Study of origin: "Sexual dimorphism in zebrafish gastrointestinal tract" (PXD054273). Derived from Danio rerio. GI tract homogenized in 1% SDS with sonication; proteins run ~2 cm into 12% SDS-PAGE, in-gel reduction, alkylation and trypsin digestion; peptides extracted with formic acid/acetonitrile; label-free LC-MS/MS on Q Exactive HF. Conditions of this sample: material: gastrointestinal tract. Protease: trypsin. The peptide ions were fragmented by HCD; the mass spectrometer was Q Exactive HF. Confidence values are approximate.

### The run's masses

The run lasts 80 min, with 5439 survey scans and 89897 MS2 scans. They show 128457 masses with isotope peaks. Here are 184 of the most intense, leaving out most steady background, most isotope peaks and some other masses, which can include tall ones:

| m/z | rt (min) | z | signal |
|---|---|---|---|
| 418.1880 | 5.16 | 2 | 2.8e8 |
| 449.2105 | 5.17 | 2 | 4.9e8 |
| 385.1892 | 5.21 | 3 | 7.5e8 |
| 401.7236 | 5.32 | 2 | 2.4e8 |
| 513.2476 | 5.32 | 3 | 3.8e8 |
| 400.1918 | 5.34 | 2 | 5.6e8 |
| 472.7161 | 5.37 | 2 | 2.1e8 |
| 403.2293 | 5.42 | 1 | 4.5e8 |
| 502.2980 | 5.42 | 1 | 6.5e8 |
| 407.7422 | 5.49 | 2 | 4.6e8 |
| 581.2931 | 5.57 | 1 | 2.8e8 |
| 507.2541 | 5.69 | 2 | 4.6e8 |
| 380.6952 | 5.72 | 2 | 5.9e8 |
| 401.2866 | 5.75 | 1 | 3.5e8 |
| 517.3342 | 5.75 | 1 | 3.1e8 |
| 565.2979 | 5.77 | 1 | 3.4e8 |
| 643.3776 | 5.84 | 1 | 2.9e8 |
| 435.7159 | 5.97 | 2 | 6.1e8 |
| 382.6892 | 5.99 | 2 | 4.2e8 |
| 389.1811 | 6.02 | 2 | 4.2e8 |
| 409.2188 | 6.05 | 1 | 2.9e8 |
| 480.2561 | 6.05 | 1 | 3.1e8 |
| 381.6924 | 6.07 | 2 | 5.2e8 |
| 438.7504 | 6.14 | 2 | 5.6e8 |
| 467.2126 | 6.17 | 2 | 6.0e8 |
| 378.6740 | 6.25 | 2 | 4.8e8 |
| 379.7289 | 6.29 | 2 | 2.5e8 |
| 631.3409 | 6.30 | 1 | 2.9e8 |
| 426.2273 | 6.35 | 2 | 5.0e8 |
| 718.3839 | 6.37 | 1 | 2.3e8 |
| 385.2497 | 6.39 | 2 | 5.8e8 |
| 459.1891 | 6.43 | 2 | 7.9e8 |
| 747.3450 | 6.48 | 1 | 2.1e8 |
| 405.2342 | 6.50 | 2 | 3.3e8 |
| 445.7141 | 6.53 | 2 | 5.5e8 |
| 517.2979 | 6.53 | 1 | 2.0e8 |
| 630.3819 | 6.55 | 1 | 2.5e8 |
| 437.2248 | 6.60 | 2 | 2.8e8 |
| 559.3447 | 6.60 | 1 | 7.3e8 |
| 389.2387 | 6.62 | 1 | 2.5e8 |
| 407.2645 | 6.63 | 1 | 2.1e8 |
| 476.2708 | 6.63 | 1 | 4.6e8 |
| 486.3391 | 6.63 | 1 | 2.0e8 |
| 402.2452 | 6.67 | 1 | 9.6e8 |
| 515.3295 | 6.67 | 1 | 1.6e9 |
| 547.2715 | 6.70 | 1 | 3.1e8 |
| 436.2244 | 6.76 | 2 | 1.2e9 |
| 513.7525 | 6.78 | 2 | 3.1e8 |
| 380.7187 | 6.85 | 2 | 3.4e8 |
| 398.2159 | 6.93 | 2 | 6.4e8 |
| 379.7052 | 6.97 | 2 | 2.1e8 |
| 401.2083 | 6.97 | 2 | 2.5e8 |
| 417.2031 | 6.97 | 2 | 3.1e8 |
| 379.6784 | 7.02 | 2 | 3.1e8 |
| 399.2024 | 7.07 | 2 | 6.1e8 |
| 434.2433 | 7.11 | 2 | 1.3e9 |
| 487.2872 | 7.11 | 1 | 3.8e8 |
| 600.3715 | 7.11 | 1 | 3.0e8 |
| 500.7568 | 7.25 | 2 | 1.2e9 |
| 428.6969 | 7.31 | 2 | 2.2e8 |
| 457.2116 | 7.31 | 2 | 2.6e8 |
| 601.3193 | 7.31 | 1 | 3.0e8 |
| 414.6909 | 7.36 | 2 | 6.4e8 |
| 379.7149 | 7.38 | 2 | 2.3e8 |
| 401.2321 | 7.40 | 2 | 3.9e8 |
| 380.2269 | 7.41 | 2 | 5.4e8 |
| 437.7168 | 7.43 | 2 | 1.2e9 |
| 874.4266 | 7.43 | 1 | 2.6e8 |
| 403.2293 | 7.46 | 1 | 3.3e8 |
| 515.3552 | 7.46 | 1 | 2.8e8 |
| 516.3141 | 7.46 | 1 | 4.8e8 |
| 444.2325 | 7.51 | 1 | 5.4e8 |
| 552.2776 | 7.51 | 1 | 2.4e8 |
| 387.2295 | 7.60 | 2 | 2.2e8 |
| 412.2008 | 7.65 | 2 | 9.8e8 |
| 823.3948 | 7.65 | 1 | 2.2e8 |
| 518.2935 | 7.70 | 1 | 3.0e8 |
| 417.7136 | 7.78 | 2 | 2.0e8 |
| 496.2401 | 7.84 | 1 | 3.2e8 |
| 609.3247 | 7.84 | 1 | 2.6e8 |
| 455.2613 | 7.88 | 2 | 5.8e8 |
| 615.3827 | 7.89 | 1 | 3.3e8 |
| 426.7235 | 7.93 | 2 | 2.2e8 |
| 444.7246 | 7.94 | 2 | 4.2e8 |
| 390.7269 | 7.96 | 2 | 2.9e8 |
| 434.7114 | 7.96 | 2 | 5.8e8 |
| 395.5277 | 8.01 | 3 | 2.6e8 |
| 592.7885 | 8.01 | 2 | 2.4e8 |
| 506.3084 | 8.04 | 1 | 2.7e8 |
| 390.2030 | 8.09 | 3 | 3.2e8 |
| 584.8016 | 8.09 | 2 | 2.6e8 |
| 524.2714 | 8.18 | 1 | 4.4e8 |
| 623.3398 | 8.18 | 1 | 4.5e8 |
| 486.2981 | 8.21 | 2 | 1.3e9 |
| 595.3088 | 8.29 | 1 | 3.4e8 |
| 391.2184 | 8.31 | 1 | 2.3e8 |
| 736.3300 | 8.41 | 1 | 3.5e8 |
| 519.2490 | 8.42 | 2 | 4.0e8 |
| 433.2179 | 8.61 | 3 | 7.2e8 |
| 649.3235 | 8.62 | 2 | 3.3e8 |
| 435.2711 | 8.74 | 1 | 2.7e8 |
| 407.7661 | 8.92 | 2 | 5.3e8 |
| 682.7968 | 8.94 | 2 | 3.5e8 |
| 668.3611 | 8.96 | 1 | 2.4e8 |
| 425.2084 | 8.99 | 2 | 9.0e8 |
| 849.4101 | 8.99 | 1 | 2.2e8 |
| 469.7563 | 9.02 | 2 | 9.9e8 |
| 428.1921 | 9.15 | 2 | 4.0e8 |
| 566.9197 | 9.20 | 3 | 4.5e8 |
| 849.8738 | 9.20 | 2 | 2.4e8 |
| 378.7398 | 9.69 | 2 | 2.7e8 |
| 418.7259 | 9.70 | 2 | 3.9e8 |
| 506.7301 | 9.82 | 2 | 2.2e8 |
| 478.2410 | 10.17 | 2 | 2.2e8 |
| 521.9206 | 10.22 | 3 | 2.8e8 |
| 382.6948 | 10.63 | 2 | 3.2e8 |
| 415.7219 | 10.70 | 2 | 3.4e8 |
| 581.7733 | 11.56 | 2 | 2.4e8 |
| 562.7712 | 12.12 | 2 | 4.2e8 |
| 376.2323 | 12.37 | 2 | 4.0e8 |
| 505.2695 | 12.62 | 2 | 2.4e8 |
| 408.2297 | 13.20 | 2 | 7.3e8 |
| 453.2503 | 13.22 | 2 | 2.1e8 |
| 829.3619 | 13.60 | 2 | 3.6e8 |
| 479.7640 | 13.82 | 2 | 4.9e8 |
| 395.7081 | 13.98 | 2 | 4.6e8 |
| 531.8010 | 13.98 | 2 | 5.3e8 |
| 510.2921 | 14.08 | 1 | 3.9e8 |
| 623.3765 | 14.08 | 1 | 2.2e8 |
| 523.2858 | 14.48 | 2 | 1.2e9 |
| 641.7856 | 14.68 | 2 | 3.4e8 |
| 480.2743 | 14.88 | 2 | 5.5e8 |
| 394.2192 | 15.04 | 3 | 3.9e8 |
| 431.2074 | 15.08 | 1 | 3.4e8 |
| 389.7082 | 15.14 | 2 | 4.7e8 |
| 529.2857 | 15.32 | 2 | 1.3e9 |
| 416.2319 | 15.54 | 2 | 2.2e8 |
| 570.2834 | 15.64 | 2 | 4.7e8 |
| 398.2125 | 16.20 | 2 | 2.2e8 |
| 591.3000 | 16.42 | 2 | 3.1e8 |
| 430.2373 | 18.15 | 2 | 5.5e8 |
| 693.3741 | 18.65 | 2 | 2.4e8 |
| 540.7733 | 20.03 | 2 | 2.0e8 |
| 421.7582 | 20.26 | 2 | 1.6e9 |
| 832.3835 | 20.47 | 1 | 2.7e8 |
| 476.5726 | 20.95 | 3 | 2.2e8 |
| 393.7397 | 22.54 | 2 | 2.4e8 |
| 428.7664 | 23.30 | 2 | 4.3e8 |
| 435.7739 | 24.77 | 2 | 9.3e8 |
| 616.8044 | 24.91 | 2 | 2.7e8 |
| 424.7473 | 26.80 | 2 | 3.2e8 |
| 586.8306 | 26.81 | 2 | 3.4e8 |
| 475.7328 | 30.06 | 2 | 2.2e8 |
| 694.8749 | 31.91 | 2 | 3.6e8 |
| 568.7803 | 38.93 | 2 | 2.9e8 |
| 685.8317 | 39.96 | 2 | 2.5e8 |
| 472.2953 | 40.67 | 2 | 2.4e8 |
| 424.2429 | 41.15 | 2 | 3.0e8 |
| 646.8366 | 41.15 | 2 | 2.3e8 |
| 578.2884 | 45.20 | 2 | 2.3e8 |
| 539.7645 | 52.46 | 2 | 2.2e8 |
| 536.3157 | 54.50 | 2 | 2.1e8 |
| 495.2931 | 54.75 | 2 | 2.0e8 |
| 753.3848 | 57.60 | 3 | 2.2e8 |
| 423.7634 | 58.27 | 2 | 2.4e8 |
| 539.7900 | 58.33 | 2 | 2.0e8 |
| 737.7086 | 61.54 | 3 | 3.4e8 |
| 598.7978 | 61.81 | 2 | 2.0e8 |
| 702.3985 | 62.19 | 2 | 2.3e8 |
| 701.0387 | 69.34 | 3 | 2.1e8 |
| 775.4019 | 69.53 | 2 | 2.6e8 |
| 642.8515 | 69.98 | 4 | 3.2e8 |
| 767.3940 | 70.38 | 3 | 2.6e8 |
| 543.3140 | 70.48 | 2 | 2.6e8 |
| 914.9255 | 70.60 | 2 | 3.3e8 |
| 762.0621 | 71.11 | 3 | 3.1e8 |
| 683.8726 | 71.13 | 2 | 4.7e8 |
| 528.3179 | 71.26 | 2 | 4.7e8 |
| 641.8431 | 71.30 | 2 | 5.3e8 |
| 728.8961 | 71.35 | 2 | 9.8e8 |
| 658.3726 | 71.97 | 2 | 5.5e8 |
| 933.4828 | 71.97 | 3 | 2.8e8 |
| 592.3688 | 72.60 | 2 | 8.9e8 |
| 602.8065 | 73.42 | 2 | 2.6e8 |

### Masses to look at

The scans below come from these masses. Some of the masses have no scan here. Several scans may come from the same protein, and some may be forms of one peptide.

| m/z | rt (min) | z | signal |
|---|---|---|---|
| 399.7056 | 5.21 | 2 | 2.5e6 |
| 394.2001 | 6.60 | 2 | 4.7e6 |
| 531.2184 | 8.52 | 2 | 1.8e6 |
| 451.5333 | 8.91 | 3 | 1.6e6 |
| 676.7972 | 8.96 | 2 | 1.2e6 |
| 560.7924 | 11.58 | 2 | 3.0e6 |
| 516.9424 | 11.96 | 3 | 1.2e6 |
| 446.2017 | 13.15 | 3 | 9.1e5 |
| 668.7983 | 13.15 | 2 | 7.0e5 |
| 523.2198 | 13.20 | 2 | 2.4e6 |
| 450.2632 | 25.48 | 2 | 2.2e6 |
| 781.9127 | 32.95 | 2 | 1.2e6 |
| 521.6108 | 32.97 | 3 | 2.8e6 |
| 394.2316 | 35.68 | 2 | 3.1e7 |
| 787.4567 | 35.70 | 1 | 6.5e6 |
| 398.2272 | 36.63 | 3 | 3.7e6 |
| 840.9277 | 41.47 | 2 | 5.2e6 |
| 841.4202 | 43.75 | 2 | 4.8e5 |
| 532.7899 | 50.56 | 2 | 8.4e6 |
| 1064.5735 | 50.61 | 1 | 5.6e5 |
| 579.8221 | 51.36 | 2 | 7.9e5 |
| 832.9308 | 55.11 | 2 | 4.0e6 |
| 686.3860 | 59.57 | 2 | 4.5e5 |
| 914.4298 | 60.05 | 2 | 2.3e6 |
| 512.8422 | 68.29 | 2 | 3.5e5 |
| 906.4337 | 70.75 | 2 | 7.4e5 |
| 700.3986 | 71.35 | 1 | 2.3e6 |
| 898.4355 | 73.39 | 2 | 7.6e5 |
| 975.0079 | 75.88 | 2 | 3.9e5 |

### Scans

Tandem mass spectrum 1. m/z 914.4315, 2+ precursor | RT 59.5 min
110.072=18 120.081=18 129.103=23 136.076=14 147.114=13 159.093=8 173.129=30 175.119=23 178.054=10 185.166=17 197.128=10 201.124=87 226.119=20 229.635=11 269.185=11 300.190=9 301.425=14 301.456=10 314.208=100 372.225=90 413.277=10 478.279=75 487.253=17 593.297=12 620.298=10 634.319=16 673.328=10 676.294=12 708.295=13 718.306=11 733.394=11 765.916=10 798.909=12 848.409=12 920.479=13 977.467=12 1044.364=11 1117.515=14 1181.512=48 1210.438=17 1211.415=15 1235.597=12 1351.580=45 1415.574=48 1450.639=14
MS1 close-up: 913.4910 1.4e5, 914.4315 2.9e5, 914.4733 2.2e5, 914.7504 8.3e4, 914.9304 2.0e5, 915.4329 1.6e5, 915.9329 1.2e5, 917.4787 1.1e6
Candidates:
1) SLLVSM(ox)GM(ox)EDVFDPQK - confident
Source protein: Serpin B6 (serpinb14, E7EXC4)
Identified fragments:
120.081 imm. F
129.103 y1-H2O
147.114 y1
173.129 a2
201.124 b2
226.119 int(PQ)
300.190 int(LVS)
314.208 b3
372.225 y3
413.277 b4
487.253 y4
634.319 y5
676.294 y12-CH4SO++
708.295 y12++
733.394 y6
848.409 y7
977.467 y8
1117.515 y10-CH4SO
1181.512 y10
1351.580 y12-CH4SO
1415.574 y12

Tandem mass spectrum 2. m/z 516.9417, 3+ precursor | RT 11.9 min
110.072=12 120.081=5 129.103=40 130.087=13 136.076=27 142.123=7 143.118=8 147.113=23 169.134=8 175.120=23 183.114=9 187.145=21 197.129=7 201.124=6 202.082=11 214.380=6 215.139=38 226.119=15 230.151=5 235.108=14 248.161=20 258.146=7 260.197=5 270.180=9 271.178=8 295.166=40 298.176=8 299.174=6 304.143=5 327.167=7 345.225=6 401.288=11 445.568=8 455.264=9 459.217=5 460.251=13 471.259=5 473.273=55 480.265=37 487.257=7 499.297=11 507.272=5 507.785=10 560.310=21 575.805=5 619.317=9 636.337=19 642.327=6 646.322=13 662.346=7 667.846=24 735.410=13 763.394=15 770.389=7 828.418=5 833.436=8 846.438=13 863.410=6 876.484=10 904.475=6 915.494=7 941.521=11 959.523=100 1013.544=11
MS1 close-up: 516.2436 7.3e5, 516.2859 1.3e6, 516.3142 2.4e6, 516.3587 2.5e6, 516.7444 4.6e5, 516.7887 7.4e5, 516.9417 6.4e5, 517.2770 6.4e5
Candidates:
1) LTPSHHLTTTDVAR - confident
Source protein: Dolichyl-diphosphooligosaccharide--protein glycosyltransferase subunit 2 isoform X1 (rpn2, A0AC58GPH3)
Identified fragments:
110.072 imm. H
175.120 y1
187.145 a2
197.129 b2-H2O
215.139 b2
345.225 y3
445.568 y12+++
460.251 y4
507.272 y9++
575.805 y10++
619.317 y11++
662.346 y6
667.846 y12++
763.394 y7
876.484 y8
1013.544 y9

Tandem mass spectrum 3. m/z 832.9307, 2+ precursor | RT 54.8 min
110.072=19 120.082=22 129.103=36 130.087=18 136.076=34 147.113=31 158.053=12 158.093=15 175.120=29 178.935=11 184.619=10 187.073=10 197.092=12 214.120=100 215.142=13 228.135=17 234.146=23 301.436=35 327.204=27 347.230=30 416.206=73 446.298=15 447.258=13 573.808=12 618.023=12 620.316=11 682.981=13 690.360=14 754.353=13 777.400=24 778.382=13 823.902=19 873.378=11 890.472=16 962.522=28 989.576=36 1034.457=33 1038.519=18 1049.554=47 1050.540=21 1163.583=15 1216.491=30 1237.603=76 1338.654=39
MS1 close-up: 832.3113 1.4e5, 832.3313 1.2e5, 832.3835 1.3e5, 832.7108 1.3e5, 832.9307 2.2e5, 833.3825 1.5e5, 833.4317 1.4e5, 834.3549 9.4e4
Candidates:
1) VNLTGMSSSNDLVLSK - confident
Source protein: Serpin B6 (serpinb14, E7EXC4)
Identified fragments:
129.103 y1-H2O
130.087 y1-NH3
147.113 y1
197.092 b2-NH3
214.120 b2
215.142 int(LT)
228.135 int(NL)
234.146 y2
327.204 b3
347.230 y3
446.298 y4
962.522 y9
1049.554 y10
1237.603 y12
1338.654 y13

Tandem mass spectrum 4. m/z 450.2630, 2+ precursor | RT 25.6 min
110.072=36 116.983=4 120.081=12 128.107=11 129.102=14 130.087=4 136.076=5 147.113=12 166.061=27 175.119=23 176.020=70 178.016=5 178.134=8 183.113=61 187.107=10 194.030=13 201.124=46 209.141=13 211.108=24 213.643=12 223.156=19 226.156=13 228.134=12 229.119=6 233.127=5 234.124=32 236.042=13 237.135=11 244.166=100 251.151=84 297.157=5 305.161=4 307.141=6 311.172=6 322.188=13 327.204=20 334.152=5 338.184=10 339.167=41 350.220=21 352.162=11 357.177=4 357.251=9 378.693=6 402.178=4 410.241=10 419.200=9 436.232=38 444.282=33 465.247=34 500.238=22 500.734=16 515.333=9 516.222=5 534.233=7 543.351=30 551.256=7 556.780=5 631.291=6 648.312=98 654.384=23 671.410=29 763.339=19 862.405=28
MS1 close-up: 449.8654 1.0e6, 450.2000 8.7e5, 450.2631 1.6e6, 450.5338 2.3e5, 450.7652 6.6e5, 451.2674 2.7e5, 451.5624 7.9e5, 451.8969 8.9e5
Candidates:
1) EVQVSLPK - confident
Source protein: Serpin B6 (serpinb14, E7EXC4)
Identified fragments:
129.102 y1-H2O
130.087 y1-NH3
147.113 y1
201.124 a2
211.108 b2-H2O
213.643 y4-H2O++
226.156 y2-H2O
229.119 b2
244.166 y2
327.204 y6-H2O++
339.167 b3-H2O
357.177 b3
357.251 y3
444.282 y4
543.351 y5
654.384 y6-NH3
671.410 y6

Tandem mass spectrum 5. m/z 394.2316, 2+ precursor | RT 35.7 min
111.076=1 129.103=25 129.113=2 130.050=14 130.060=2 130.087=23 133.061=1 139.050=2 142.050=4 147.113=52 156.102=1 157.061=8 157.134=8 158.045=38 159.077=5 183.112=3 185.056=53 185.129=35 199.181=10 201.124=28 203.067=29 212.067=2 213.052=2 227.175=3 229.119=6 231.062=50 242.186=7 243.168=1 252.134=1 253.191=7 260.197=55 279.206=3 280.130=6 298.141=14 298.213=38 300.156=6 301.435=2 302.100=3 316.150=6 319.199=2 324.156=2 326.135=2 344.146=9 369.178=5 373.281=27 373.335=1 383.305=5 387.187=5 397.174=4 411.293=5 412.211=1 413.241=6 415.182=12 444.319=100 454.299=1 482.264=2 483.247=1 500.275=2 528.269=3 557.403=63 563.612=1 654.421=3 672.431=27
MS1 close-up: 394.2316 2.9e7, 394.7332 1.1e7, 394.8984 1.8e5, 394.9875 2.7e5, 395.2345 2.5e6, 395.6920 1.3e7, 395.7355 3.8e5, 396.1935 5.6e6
Candidates:
1) DDLALLK - confident
Source protein: Periostin (postna, A0AC58GMC3)
Identified fragments:
129.103 y1-H2O
130.087 y1-NH3
147.113 y1
157.134 int(LA-CO)
185.129 int(LA)
199.181 int(LL-CO)
201.124 int(DL-CO)
203.067 a2
213.052 b2-H2O
227.175 int(LL)
229.119 int(DL)
231.062 b2
242.186 y2-H2O
243.168 y2-NH3
260.197 y2
279.206 y5++
298.213 int(LAL)
300.156 int(DLA)
316.150 a3
326.135 b3-H2O
344.146 b3
373.281 y3
387.187 a4
397.174 b4-H2O
413.241 int(DLAL)
415.182 b4
444.319 y4
500.275 a5
528.269 b5
557.403 y5
654.421 y6-H2O
672.431 y6

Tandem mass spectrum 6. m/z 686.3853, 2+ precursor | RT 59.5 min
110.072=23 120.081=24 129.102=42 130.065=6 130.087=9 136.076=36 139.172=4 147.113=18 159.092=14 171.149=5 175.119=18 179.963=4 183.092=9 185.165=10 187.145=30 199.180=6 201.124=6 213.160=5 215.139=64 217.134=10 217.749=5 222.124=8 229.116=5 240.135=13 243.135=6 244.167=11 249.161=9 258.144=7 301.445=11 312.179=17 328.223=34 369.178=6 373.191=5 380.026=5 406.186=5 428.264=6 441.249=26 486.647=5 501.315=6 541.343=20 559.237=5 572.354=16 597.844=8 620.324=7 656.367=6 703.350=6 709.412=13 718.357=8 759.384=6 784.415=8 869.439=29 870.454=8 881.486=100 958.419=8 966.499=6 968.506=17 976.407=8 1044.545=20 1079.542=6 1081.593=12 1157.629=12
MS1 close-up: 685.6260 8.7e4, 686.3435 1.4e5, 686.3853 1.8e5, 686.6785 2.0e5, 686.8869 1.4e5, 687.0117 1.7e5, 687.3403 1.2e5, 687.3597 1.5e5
Candidates:
1) TLLYPQDLPVGR - confident
Source protein: Periostin (postna, A0AC58GMC3)
Identified fragments:
136.076 imm. Y
175.119 y1
187.145 a2
201.124 int(DL-CO)
215.139 b2
229.116 int(DL)
328.223 b3
428.264 y4
441.249 y8++
541.343 y5
656.367 y6
881.486 y8
1044.545 y9
1157.629 y10

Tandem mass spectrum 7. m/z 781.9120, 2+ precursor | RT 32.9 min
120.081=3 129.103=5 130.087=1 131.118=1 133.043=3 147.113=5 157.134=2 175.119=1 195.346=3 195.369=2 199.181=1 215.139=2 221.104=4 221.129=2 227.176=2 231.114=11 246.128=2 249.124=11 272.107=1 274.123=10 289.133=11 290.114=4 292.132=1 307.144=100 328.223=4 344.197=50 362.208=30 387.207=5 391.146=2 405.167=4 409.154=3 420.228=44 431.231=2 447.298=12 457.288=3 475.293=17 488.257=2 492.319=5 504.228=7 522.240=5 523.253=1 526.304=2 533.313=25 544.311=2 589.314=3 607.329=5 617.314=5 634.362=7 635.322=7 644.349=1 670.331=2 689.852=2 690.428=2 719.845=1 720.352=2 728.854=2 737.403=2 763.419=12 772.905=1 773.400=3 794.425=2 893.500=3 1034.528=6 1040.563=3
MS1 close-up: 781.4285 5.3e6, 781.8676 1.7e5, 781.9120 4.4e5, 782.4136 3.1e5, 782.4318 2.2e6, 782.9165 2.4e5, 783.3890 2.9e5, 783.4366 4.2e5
Candidates:
1) AISNHFVSATTSSLK - probable
Source protein: Core histone macro-H2A.2 isoform X1 (macroh2a2, A0AC58H129)
Identified fragments:
120.081 imm. F
129.103 y1-H2O
130.087 y1-NH3
147.113 y1
157.134 a2
589.314 y11++
670.331 b6
689.852 y13++
772.905 precursor-H2O++
773.400 precursor-NH3++
794.425 y8
893.500 y9
1040.563 y10

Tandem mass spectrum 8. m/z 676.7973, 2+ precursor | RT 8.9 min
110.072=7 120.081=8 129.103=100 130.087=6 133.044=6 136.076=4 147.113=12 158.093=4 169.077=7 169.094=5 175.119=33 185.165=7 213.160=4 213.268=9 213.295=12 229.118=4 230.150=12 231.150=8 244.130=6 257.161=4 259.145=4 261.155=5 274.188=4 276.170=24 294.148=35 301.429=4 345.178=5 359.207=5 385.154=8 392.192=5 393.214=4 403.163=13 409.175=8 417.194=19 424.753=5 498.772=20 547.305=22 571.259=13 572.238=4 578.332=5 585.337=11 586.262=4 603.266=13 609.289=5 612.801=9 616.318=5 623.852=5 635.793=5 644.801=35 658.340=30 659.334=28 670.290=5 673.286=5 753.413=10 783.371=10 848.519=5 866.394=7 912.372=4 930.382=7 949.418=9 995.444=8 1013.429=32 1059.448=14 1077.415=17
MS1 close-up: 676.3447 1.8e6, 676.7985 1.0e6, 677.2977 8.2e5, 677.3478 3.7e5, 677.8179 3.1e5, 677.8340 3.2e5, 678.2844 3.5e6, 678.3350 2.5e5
Candidates:
1) FKM(ox)EQTYDM(ox)K - confident
Source protein: Serpin B6 (serpinb14, E7EXC4)
Identified fragments:
120.081 imm. F
129.103 y1-H2O
130.087 y1-NH3
136.076 imm. Y
147.113 y1
230.150 y2-CH4SO
259.145 b2-NH3
276.170 b2
294.148 y2
345.178 y3-CH4SO
359.207 b3-CH4SO
409.175 y3
572.238 y4
603.266 y9++
609.289 y5-CH4SO
644.801 precursor-CH4SO++
673.286 y5
866.394 y7-CH4SO
912.372 y7-H2O
930.382 y7
995.444 b8-CH4SO
1013.429 y8-CH4SO
1059.448 b8
1077.415 y8

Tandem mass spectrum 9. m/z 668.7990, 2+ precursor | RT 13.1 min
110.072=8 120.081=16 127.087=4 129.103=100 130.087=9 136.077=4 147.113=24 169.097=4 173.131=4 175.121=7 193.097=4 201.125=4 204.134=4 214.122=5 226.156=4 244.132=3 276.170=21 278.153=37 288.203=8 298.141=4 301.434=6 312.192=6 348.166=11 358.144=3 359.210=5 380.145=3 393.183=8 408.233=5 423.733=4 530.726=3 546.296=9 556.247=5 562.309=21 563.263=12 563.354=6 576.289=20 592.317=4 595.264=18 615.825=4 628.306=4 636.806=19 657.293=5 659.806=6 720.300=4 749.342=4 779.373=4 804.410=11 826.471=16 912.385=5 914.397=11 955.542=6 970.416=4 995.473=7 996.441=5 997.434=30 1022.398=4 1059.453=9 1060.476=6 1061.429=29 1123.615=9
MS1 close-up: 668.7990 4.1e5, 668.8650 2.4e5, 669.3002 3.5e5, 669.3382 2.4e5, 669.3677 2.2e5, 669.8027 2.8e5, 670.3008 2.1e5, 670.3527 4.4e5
Relative to scan 8, the neutral mass is about 16.00 Da lighter. Recurring here: scan 8's b2, b8 and y1. Moved by the same mass: scan 8's y2 to 278.153, y3 to 393.183, y4 to 556.247, y5 to 657.293, y7 to 914.397.
Candidates:
1) FKM(ox)EQTYDMK - confident
Source protein: Serpin B6 (serpinb14, E7EXC4)
Identified fragments:
120.081 imm. F
129.103 y1-H2O
130.087 y1-NH3
136.077 imm. Y
147.113 y1
276.170 b2
278.153 y2
359.210 b3-CH4SO
380.145 int(TYD)
393.183 y3
556.247 y4
563.263 y9-CH4SO++
595.264 y9++
657.293 y5
659.806 precursor-H2O++
914.397 y7
997.434 y8-CH4SO
1059.453 b8
1061.429 y8

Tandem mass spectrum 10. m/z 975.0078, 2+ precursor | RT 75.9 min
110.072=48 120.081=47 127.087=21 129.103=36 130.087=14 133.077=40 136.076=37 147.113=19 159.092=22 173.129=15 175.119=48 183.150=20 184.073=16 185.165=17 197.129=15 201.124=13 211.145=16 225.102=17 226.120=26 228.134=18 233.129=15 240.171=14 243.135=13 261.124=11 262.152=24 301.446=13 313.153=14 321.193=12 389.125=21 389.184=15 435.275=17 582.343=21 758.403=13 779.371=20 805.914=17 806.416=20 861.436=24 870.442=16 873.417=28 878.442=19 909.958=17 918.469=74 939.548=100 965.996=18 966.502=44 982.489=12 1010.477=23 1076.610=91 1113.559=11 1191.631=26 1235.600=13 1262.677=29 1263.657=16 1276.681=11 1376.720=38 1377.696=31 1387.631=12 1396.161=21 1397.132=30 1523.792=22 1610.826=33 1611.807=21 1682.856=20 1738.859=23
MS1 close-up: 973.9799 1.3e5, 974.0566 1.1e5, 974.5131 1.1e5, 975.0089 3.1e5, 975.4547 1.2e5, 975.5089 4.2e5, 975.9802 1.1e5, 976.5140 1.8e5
Candidates:
1) LPQSFNADHPFLFFIR - confident
Source protein: Serpin B6 (serpinb14, E7EXC4)
Identified fragments:
110.072 imm. H
120.081 imm. F
175.119 y1
183.150 a2
211.145 b2
226.120 int(PQ)
313.153 int(PQS)
321.193 b3-H2O
435.275 y3
582.343 y4
805.914 y13++
806.416 y13++ M+1
861.436 y14-NH3++
873.417 b8
909.958 y15-NH3++
918.469 y15++
939.548 y7
965.996 precursor-H2O++
966.502 precursor-NH3++
1010.477 b9
1076.610 y8
1191.631 y9
1262.677 y10
1376.720 y11
1523.792 y12
1610.826 y13
1738.859 y14

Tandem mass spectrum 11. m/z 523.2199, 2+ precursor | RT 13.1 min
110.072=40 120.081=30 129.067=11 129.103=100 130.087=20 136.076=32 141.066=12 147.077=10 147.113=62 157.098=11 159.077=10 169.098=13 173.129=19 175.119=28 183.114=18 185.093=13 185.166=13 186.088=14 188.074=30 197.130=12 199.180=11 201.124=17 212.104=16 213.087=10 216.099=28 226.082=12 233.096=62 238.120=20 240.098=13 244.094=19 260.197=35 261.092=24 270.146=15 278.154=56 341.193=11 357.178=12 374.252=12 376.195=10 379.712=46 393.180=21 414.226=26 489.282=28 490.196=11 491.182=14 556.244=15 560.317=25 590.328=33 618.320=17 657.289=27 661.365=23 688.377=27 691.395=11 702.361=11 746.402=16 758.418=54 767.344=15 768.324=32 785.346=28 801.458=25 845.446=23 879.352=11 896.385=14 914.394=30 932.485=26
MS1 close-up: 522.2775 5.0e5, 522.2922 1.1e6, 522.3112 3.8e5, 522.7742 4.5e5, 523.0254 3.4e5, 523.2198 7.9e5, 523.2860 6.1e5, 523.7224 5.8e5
Compared with scan 9, the neutral mass is about 291.16 Da lighter. Shared peaks include that scan's y1, y2, y3, y4, y5 and y7.
Candidates:
1) MEQTYDMK - confident
Source protein: Serpin B6 (serpinb14, E7EXC4)
Identified fragments:
129.103 y1-H2O
130.087 y1-NH3
136.076 imm. Y
147.113 y1
233.096 a2
261.092 b2
278.154 y2
393.180 y3
490.196 b4
556.244 y4
657.289 y5
767.344 y6-H2O
768.324 y6-NH3
785.346 y6
896.385 y7-H2O
914.394 y7

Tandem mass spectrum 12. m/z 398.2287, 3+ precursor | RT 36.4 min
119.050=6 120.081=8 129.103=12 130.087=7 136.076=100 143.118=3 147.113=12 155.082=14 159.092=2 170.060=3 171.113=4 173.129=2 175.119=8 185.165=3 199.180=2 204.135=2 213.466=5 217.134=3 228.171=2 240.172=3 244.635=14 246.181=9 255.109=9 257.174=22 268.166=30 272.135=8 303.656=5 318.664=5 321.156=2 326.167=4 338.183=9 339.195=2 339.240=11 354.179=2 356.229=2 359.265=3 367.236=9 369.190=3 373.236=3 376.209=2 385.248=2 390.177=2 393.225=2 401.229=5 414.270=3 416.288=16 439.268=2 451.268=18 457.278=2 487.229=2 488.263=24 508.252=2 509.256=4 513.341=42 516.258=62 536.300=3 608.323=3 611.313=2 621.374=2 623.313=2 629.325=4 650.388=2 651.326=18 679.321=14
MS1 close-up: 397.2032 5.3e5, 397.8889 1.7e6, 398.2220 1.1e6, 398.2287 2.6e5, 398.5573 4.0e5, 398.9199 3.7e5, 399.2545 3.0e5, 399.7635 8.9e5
Candidates:
1) KGGLTDGLLYR - probable
Source protein: Cytochrome c oxidase subunit 7A2, mitochondrial (cox7a2a, Q504B4)
Identified fragments:
136.076 imm. Y
175.119 y1
321.156 y2-NH3
338.183 y2
356.229 b4
439.268 b5-H2O
451.268 y3
457.278 b5
611.313 b7-H2O
621.374 y5
629.325 b7

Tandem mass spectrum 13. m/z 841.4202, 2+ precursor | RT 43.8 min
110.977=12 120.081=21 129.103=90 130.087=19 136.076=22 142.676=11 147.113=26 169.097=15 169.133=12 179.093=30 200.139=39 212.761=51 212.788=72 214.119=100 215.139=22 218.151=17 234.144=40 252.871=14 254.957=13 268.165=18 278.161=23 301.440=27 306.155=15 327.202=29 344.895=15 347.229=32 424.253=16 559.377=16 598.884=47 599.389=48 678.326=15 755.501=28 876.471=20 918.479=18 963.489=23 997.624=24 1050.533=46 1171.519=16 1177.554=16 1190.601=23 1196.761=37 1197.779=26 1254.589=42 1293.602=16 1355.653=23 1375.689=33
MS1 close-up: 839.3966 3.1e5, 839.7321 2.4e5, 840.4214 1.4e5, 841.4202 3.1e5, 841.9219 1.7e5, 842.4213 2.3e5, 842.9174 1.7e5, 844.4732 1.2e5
Relative to scan 3, this peptide measures about 16.98 Da heavier. The peaks in common include that scan's b2, b3, y1, y2 and y3. Shifted by that mass: that scan's y12 to 1254.589, y13 to 1355.653.
Candidates:
1) VNLTGM(ox)SSSN(deam)DLVLSK - probable
Source protein: Serpin B6 (serpinb14, E7EXC4)
Identified fragments:
129.103 y1-H2O
130.087 y1-NH3
147.113 y1
214.119 b2
234.144 y2
327.202 b3
347.229 y3
559.377 y5
678.326 y13++
876.471 y8
963.489 y9
1050.533 y10
1254.589 y12
1355.653 y13

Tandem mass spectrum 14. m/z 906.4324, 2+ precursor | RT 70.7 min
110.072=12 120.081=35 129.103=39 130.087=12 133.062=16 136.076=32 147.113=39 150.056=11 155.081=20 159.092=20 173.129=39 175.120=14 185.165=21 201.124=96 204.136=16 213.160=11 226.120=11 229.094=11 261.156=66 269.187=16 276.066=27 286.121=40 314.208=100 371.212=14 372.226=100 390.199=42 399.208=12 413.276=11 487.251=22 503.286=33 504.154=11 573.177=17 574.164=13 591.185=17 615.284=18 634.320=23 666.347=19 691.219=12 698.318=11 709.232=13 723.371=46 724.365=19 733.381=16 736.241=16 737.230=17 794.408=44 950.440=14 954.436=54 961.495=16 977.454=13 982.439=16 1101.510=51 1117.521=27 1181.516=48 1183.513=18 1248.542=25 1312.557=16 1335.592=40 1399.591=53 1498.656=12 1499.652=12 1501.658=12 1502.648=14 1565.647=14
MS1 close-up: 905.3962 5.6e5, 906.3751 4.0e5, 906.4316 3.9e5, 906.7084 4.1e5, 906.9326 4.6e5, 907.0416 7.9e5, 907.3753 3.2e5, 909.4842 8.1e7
Compared with scan 1, this peptide measures about 16.00 Da lighter. The peaks in common include that scan's b3, b4, y1, y3, y4, y5, y8 and y10. Shifted by that mass: that scan's y12 to 1399.591.
Candidates:
1) SLLVSMGM(ox)EDVFDPQK - confident
Source protein: Serpin B6 (serpinb14, E7EXC4)
Identified fragments:
120.081 imm. F
129.103 y1-H2O
130.087 y1-NH3
147.113 y1
173.129 a2
201.124 b2
314.208 b3
372.226 y3
413.276 b4
487.251 y4
634.320 y5
977.454 y8
1117.521 y10-CH4SO
1181.516 y10
1312.557 y11
1335.592 y12-CH4SO
1399.591 y12
1498.656 y13
1499.652 y13 M+1
Likely co-fragmented peptide: DC(cam)NNSYPGMITDTM(ox)FC(cam)AGYLEGGK, 3+, precursor 906.37. Ions: y2 204.136, y3 261.156, b2 276.066, y4 390.199, y5 503.286, b4 504.154, b5 591.185, y6 666.347, y7 723.371, y8 794.408, y9 954.436, y10 1101.510, y11 1248.542

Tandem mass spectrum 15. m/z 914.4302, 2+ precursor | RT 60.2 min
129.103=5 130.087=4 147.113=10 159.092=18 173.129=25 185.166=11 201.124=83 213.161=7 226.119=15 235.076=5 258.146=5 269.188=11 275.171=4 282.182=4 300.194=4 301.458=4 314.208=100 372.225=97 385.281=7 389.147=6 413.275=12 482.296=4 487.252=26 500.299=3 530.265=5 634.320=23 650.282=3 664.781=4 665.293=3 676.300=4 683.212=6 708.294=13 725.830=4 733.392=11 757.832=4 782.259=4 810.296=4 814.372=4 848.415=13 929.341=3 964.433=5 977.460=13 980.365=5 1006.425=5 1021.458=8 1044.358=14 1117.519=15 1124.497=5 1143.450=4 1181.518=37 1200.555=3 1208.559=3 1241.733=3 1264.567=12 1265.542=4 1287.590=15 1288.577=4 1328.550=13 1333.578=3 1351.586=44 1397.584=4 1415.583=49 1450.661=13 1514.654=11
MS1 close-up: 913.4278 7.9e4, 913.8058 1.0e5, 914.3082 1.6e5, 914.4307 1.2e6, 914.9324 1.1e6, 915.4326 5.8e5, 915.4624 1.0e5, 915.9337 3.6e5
The same precursor as scan 1. Shared peaks include scan 1's y4, y5, y6, y7, y8, y10, y12 and y12++.
Candidates:
1) SLLVSM(ox)GM(ox)EDVFDPQK - confident
Source protein: Serpin B6 (serpinb14, E7EXC4)
Identified fragments:
129.103 y1-H2O
130.087 y1-NH3
147.113 y1
173.129 a2
185.166 int(LV-CO)
201.124 b2
213.161 int(LV)
226.119 int(PQ)
235.076 int(SM(ox))
258.146 y2-NH3
275.171 y2
282.182 int(LVS-H2O)
300.194 int(LVS)
314.208 b3
372.225 y3
385.281 a4
413.275 b4
482.296 b5-H2O
487.252 y4
634.320 y5
664.781 y11++
676.300 y12-CH4SO++
708.294 y12++
725.830 y13-CH4SO++
733.392 y6
757.832 y13++
814.372 y14++
848.415 y7
977.460 y8
1117.519 y10-CH4SO
1124.497 y9
1181.518 y10
1328.550 y11
1351.586 y12-CH4SO
1397.584 y12-H2O
1415.583 y12
1450.661 y13-CH4SO
1514.654 y13

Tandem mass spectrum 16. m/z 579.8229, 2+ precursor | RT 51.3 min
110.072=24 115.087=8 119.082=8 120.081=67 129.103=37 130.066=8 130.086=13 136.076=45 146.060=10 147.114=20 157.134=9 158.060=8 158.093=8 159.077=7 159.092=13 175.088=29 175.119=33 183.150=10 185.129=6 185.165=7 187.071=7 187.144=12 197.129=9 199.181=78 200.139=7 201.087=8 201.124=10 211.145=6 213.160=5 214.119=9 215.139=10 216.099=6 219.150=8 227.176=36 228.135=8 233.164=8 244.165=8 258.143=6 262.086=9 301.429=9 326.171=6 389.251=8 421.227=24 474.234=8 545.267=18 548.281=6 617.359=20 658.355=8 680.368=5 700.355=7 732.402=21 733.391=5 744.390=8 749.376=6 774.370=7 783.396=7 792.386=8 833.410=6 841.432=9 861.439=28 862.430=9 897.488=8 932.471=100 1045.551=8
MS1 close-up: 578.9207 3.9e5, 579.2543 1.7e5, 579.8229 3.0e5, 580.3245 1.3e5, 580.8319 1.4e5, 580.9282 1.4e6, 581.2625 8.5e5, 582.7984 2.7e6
Candidates:
1) LLAEDLDTIR - confident
Source protein: Protein farnesyltransferase/geranylgeranyltransferase type-1 subunit alpha (fnta, A1L1V1)
Identified fragments:
158.093 y1-NH3
175.119 y1
199.181 a2
227.176 b2
389.251 y3
617.359 y5
732.402 y6
861.439 y7
932.471 y8
1045.551 y9

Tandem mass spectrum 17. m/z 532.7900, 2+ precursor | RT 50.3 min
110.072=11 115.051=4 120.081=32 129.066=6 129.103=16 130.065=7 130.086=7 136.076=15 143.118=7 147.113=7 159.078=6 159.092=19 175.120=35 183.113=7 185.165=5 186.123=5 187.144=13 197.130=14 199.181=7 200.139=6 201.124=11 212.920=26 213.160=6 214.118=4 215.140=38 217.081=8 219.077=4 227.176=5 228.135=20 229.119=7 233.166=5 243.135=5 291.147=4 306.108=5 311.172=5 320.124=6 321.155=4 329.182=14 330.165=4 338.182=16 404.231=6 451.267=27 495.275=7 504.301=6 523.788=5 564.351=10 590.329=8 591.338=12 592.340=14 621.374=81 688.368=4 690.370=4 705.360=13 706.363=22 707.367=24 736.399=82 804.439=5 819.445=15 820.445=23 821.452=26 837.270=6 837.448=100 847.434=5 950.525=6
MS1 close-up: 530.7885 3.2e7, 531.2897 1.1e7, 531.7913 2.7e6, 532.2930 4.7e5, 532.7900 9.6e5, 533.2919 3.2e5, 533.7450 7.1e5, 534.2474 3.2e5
Against scan 12, the neutral mass is about 128.10 Da lighter. Recurring here: scan 12's y1, y2, y3 and y5. Shifted by that mass: that scan's b4 to 228.135 (b3 here), b5 to 329.182 (b4 here).
Candidates:
1) GGLTDGLLYR - confident
Source protein: Cytochrome c oxidase subunit 7A2, mitochondrial (cox7a2a, Q504B4)
Identified fragments:
115.051 b2
136.076 imm. Y
175.120 y1
187.144 int(LT-CO)
197.130 int(LT-H2O)
199.181 int(LL-CO)
200.139 a3
215.140 int(LT)
217.081 int(TD)
227.176 int(LL)
228.135 b3
311.172 b4-H2O
321.155 y2-NH3
329.182 b4
330.165 int(LTD)
338.182 y2
451.267 y3
495.275 y9-H2O++
523.788 precursor-H2O++
564.351 y4
621.374 y5
736.399 y6
819.445 y7-H2O
837.448 y7
950.525 y8

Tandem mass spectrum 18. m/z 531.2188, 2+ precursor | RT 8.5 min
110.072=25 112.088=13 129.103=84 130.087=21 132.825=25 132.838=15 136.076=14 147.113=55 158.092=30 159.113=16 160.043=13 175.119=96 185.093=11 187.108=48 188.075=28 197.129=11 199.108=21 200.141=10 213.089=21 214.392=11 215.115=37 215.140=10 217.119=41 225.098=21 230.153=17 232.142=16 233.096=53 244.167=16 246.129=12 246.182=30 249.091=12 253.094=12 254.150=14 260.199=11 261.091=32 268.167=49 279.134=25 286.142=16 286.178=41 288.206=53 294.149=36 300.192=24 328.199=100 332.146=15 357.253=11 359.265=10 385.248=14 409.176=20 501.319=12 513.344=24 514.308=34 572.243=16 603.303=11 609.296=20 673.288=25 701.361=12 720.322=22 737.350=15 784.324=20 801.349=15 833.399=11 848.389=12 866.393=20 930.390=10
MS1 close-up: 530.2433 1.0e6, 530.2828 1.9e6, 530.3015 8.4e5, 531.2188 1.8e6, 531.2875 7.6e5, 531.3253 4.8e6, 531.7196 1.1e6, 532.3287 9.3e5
Relative to scan 11, this peptide measures about 16.00 Da heavier. Recurring here: scan 11's b2 and y1. Moved by the same mass: scan 11's y2 to 294.149, y3 to 409.176, y4 to 572.243, y5 to 673.288, y6 to 801.349.
Candidates:
1) MEQTYDM(ox)K - confident
Source protein: Serpin B6 (serpinb14, E7EXC4)
Identified fragments:
129.103 y1-H2O
130.087 y1-NH3
136.076 imm. Y
147.113 y1
230.153 y2-CH4SO
233.096 a2
261.091 b2
294.149 y2
409.176 y3
572.243 y4
673.288 y5
737.350 y6-CH4SO
784.324 y6-NH3
801.349 y6
866.393 y7-CH4SO
930.390 y7

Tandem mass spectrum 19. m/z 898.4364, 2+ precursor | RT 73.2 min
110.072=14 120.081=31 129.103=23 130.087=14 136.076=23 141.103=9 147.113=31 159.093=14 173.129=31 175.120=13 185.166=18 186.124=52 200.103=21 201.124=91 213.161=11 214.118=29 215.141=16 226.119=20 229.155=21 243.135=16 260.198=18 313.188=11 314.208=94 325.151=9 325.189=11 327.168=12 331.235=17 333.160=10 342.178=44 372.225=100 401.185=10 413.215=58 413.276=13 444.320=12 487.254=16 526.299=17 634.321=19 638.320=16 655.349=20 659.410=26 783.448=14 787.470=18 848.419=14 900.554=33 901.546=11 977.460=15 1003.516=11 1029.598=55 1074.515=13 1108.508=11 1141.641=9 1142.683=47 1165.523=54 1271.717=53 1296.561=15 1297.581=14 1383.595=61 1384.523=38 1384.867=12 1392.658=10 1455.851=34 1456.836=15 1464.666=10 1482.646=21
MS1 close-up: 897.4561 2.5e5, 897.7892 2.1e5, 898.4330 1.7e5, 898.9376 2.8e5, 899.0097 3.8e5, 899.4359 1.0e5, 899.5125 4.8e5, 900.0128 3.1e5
Against scan 14, the neutral mass is about 15.99 Da lighter. The peaks in common include scan 14's b2, b3, b4, y1, y3, y4, y5 and y8. Shifted by that mass: scan 14's y10 to 1165.523, y11 to 1296.561, y12 to 1383.595.
Candidates:
1) SLLVSMGMEDVFDPQK - confident
Source protein: Serpin B6 (serpinb14, E7EXC4)
Identified fragments:
120.081 imm. F
129.103 y1-H2O
130.087 y1-NH3
147.113 y1
173.129 a2
201.124 b2
314.208 b3
372.225 y3
413.276 b4
487.254 y4
634.321 y5
848.419 y7
977.460 y8
1108.508 y9
1165.523 y10
1296.561 y11
1383.595 y12
1464.666 y13-H2O
Likely co-fragmented peptide: NVQALEIELQSQLALK, 2+, precursor 899.01. Ions: b2 214.118, y2 260.198, y3 331.235, b3 342.178, b4 413.215, y4 444.320, b5 526.299, y6 659.410, y7 787.470, y8 900.554, y9 1029.598, y10 1142.683, y11 1271.717, y13 1455.851

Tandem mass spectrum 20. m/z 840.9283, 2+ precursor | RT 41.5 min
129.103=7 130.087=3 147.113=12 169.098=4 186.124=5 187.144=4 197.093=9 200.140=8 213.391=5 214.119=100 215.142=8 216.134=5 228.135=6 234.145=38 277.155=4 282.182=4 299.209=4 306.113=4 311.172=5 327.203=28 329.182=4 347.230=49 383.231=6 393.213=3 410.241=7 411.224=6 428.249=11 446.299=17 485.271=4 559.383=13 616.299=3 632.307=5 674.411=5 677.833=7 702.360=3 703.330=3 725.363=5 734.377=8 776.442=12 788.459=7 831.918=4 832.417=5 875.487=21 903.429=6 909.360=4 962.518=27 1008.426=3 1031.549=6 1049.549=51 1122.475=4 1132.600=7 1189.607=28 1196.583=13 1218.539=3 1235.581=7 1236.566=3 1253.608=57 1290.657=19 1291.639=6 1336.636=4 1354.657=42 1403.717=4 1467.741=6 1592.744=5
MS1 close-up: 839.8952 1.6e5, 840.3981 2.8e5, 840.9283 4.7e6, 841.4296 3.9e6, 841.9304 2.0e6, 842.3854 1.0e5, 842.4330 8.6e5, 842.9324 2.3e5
Against scan 13, the neutral mass is about 0.98 Da lighter. Shared peaks include that scan's b2, b3, y1, y2, y3 and y5. Shifted by that mass: scan 13's y8 to 875.487, y9 to 962.518, y10 to 1049.549, y12 to 1253.608, y13 to 1354.657.
Candidates:
1) VNLTGM(ox)SSSNDLVLSK - confident
Source protein: Serpin B6 (serpinb14, E7EXC4)
Identified fragments:
129.103 y1-H2O
130.087 y1-NH3
147.113 y1
186.124 a2
187.144 int(LT-CO)
197.093 b2-NH3
200.140 int(NL-CO)
214.119 b2
215.142 int(LT)
216.134 y2-H2O
228.135 int(NL)
234.145 y2
299.209 a3
306.113 int(TGM(ox))
311.172 int(NLT-H2O)
327.203 b3
329.182 int(NLT)
347.230 y3
410.241 b4-H2O
411.224 b4-NH3
428.249 b4
446.299 y4
485.271 b5
559.383 y5
632.307 b6
674.411 y6
677.833 y13++
725.363 y14-H2O++
734.377 y14++
788.459 y7
831.918 precursor-H2O++
832.417 precursor-NH3++
875.487 y8
962.518 y9
1031.549 y10-H2O
1049.549 y10
1122.475 b11
1189.607 y12-CH4SO
1196.583 y11
1218.539 b12-NH3
1253.608 y12
1290.657 y13-CH4SO
1336.636 y13-H2O
1354.657 y13
1467.741 y14

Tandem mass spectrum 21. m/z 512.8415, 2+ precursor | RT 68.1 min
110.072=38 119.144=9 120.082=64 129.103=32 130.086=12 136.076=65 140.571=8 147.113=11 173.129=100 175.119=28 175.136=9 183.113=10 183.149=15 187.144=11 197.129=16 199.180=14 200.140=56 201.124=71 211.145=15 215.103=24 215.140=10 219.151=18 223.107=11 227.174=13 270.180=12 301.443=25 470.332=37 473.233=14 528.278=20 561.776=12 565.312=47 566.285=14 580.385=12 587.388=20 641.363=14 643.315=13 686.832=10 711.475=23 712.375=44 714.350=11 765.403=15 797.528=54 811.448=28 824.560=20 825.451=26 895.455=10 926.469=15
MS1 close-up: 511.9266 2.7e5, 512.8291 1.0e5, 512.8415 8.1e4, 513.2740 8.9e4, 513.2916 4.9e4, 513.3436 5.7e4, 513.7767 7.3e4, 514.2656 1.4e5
Candidates:
1) SLLLQPLLK - confident
Source protein: Alsin isoform X1 (als2b, A0A8M3B372)
Identified fragments:
129.103 y1-H2O
130.086 y1-NH3
147.113 y1
173.129 a2
183.113 b2-H2O
201.124 b2
470.332 y4
711.475 y6
824.560 y7
Likely co-fragmented peptide: VDVFGFVSR, 2+, precursor 513.27. Ions: y1 175.119, b2 215.103, y5 565.312, y6 712.375, y7 811.448, y8 926.469

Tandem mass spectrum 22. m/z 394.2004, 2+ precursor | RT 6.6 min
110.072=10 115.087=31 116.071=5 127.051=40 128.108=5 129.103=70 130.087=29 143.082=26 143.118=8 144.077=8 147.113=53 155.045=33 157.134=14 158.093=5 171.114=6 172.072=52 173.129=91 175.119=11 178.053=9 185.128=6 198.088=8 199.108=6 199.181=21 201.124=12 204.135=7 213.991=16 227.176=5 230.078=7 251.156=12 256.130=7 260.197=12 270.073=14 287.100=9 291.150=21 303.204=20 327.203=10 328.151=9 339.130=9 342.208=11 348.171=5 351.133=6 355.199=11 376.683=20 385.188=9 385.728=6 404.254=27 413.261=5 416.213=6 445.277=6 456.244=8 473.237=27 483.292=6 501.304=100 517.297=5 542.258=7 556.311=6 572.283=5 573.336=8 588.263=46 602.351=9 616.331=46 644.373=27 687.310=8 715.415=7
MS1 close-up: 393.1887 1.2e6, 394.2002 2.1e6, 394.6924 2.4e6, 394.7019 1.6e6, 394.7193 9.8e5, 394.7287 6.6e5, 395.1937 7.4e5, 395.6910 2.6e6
Candidates:
1) GNDPTGVK - confident
Source protein: Cadherin-related family member 2 isoform X1 (cdhr2, A0ACD6B7S1)
Identified fragments:
129.103 y1-H2O
130.087 y1-NH3
144.077 a2
147.113 y1
155.045 b2-NH3
172.072 b2
251.156 y5++
256.130 int(PTG)
270.073 b3-NH3
287.100 b3
303.204 y3
355.199 int(PTGV)
404.254 y4
483.292 y5-H2O
501.304 y5
616.331 y6

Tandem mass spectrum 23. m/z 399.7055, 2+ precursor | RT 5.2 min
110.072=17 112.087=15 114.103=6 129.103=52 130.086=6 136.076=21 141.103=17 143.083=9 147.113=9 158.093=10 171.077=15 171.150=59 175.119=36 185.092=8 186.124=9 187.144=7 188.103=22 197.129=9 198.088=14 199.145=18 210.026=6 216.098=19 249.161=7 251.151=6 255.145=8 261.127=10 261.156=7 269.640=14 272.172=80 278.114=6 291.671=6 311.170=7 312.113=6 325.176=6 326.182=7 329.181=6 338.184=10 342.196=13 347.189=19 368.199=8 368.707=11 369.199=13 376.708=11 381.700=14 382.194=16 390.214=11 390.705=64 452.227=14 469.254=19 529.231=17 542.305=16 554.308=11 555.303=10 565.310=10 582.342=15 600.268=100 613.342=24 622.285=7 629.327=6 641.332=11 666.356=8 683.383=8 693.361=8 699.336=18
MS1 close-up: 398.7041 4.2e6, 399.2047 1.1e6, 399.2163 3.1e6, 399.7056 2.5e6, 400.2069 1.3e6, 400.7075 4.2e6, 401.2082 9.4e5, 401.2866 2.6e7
Candidates:
1) VVAC(cam)GHR - confident
Source protein: Integrin alpha-3 isoform X1 (itga3a, A0A8M6YWS7)
Identified fragments:
110.072 imm. H
112.087 imm. R-NH3
158.093 y1-NH3
171.150 a2
175.119 y1
199.145 b2
369.199 y3
390.705 precursor-H2O++
529.231 y4
600.268 y5
699.336 y6

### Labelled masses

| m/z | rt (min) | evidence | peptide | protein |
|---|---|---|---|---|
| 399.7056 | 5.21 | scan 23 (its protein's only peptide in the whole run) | VVAC(cam)GHR | itga3a (rests on one peptide) |
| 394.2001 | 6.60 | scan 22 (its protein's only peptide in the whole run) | GNDPTGVK | cdhr2 (rests on one peptide) |
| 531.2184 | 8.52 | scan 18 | MEQTYDM(ox)K | serpinb14 |
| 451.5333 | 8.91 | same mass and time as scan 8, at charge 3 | FKM(ox)EQTYDM(ox)K | serpinb14 |
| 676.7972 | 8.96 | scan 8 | FKM(ox)EQTYDM(ox)K | serpinb14 |
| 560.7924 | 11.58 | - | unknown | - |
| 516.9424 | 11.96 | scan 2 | LTPSHHLTTTDVAR | rpn2 |
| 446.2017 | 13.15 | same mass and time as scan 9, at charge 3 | FKM(ox)EQTYDMK | serpinb14 |
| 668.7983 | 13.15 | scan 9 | FKM(ox)EQTYDMK | serpinb14 |
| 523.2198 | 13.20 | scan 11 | MEQTYDMK | serpinb14 |
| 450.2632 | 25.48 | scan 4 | EVQVSLPK | serpinb14 |
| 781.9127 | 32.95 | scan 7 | AISNHFVSATTSSLK | macroh2a2 |
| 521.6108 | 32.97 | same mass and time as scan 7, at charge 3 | AISNHFVSATTSSLK | macroh2a2 |
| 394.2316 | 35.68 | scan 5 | DDLALLK | postna |
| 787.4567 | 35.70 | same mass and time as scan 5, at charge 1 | DDLALLK | postna |
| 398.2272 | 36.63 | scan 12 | KGGLTDGLLYR | cox7a2a |
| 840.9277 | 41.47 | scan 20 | VNLTGM(ox)SSSNDLVLSK | serpinb14 |
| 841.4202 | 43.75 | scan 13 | VNLTGM(ox)SSSN(deam)DLVLSK | serpinb14 |
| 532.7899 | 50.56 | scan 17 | GGLTDGLLYR | cox7a2a |
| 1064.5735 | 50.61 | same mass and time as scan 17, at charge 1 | GGLTDGLLYR | cox7a2a |
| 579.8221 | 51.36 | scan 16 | LLAEDLDTIR | fnta |
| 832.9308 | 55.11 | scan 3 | VNLTGMSSSNDLVLSK | serpinb14 |
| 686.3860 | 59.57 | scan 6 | TLLYPQDLPVGR | postna |
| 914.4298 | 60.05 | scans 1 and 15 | SLLVSM(ox)GM(ox)EDVFDPQK | serpinb14 |
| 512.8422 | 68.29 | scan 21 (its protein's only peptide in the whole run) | SLLLQPLLK | als2b (rests on one peptide) |
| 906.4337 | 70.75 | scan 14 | SLLVSMGM(ox)EDVFDPQK | serpinb14 |
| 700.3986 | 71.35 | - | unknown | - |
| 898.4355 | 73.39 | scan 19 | SLLVSMGMEDVFDPQK | serpinb14 |
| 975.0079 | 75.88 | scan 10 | LPQSFNADHPFLFFIR | serpinb14 |

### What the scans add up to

- Scans 1, 3, 4, 8, 9, 10, 11, 13, 14, 15, 18, 19 and 20: 6 peptides of Serpin B6 (serpinb14, E7EXC4). These scans cover residues 326-375 and 406-421 of its 437 residues.
- Scans 5 and 6: 2 peptides of Periostin (postna, A0AC58GMC3). These scans cover residues 547-553 and 626-637 of its 1016 residues.
- Scans 12 and 17: 2 peptides of Cytochrome c oxidase subunit 7A2, mitochondrial (cox7a2a, Q504B4). These scans cover residues 46-56 of its 83 residues.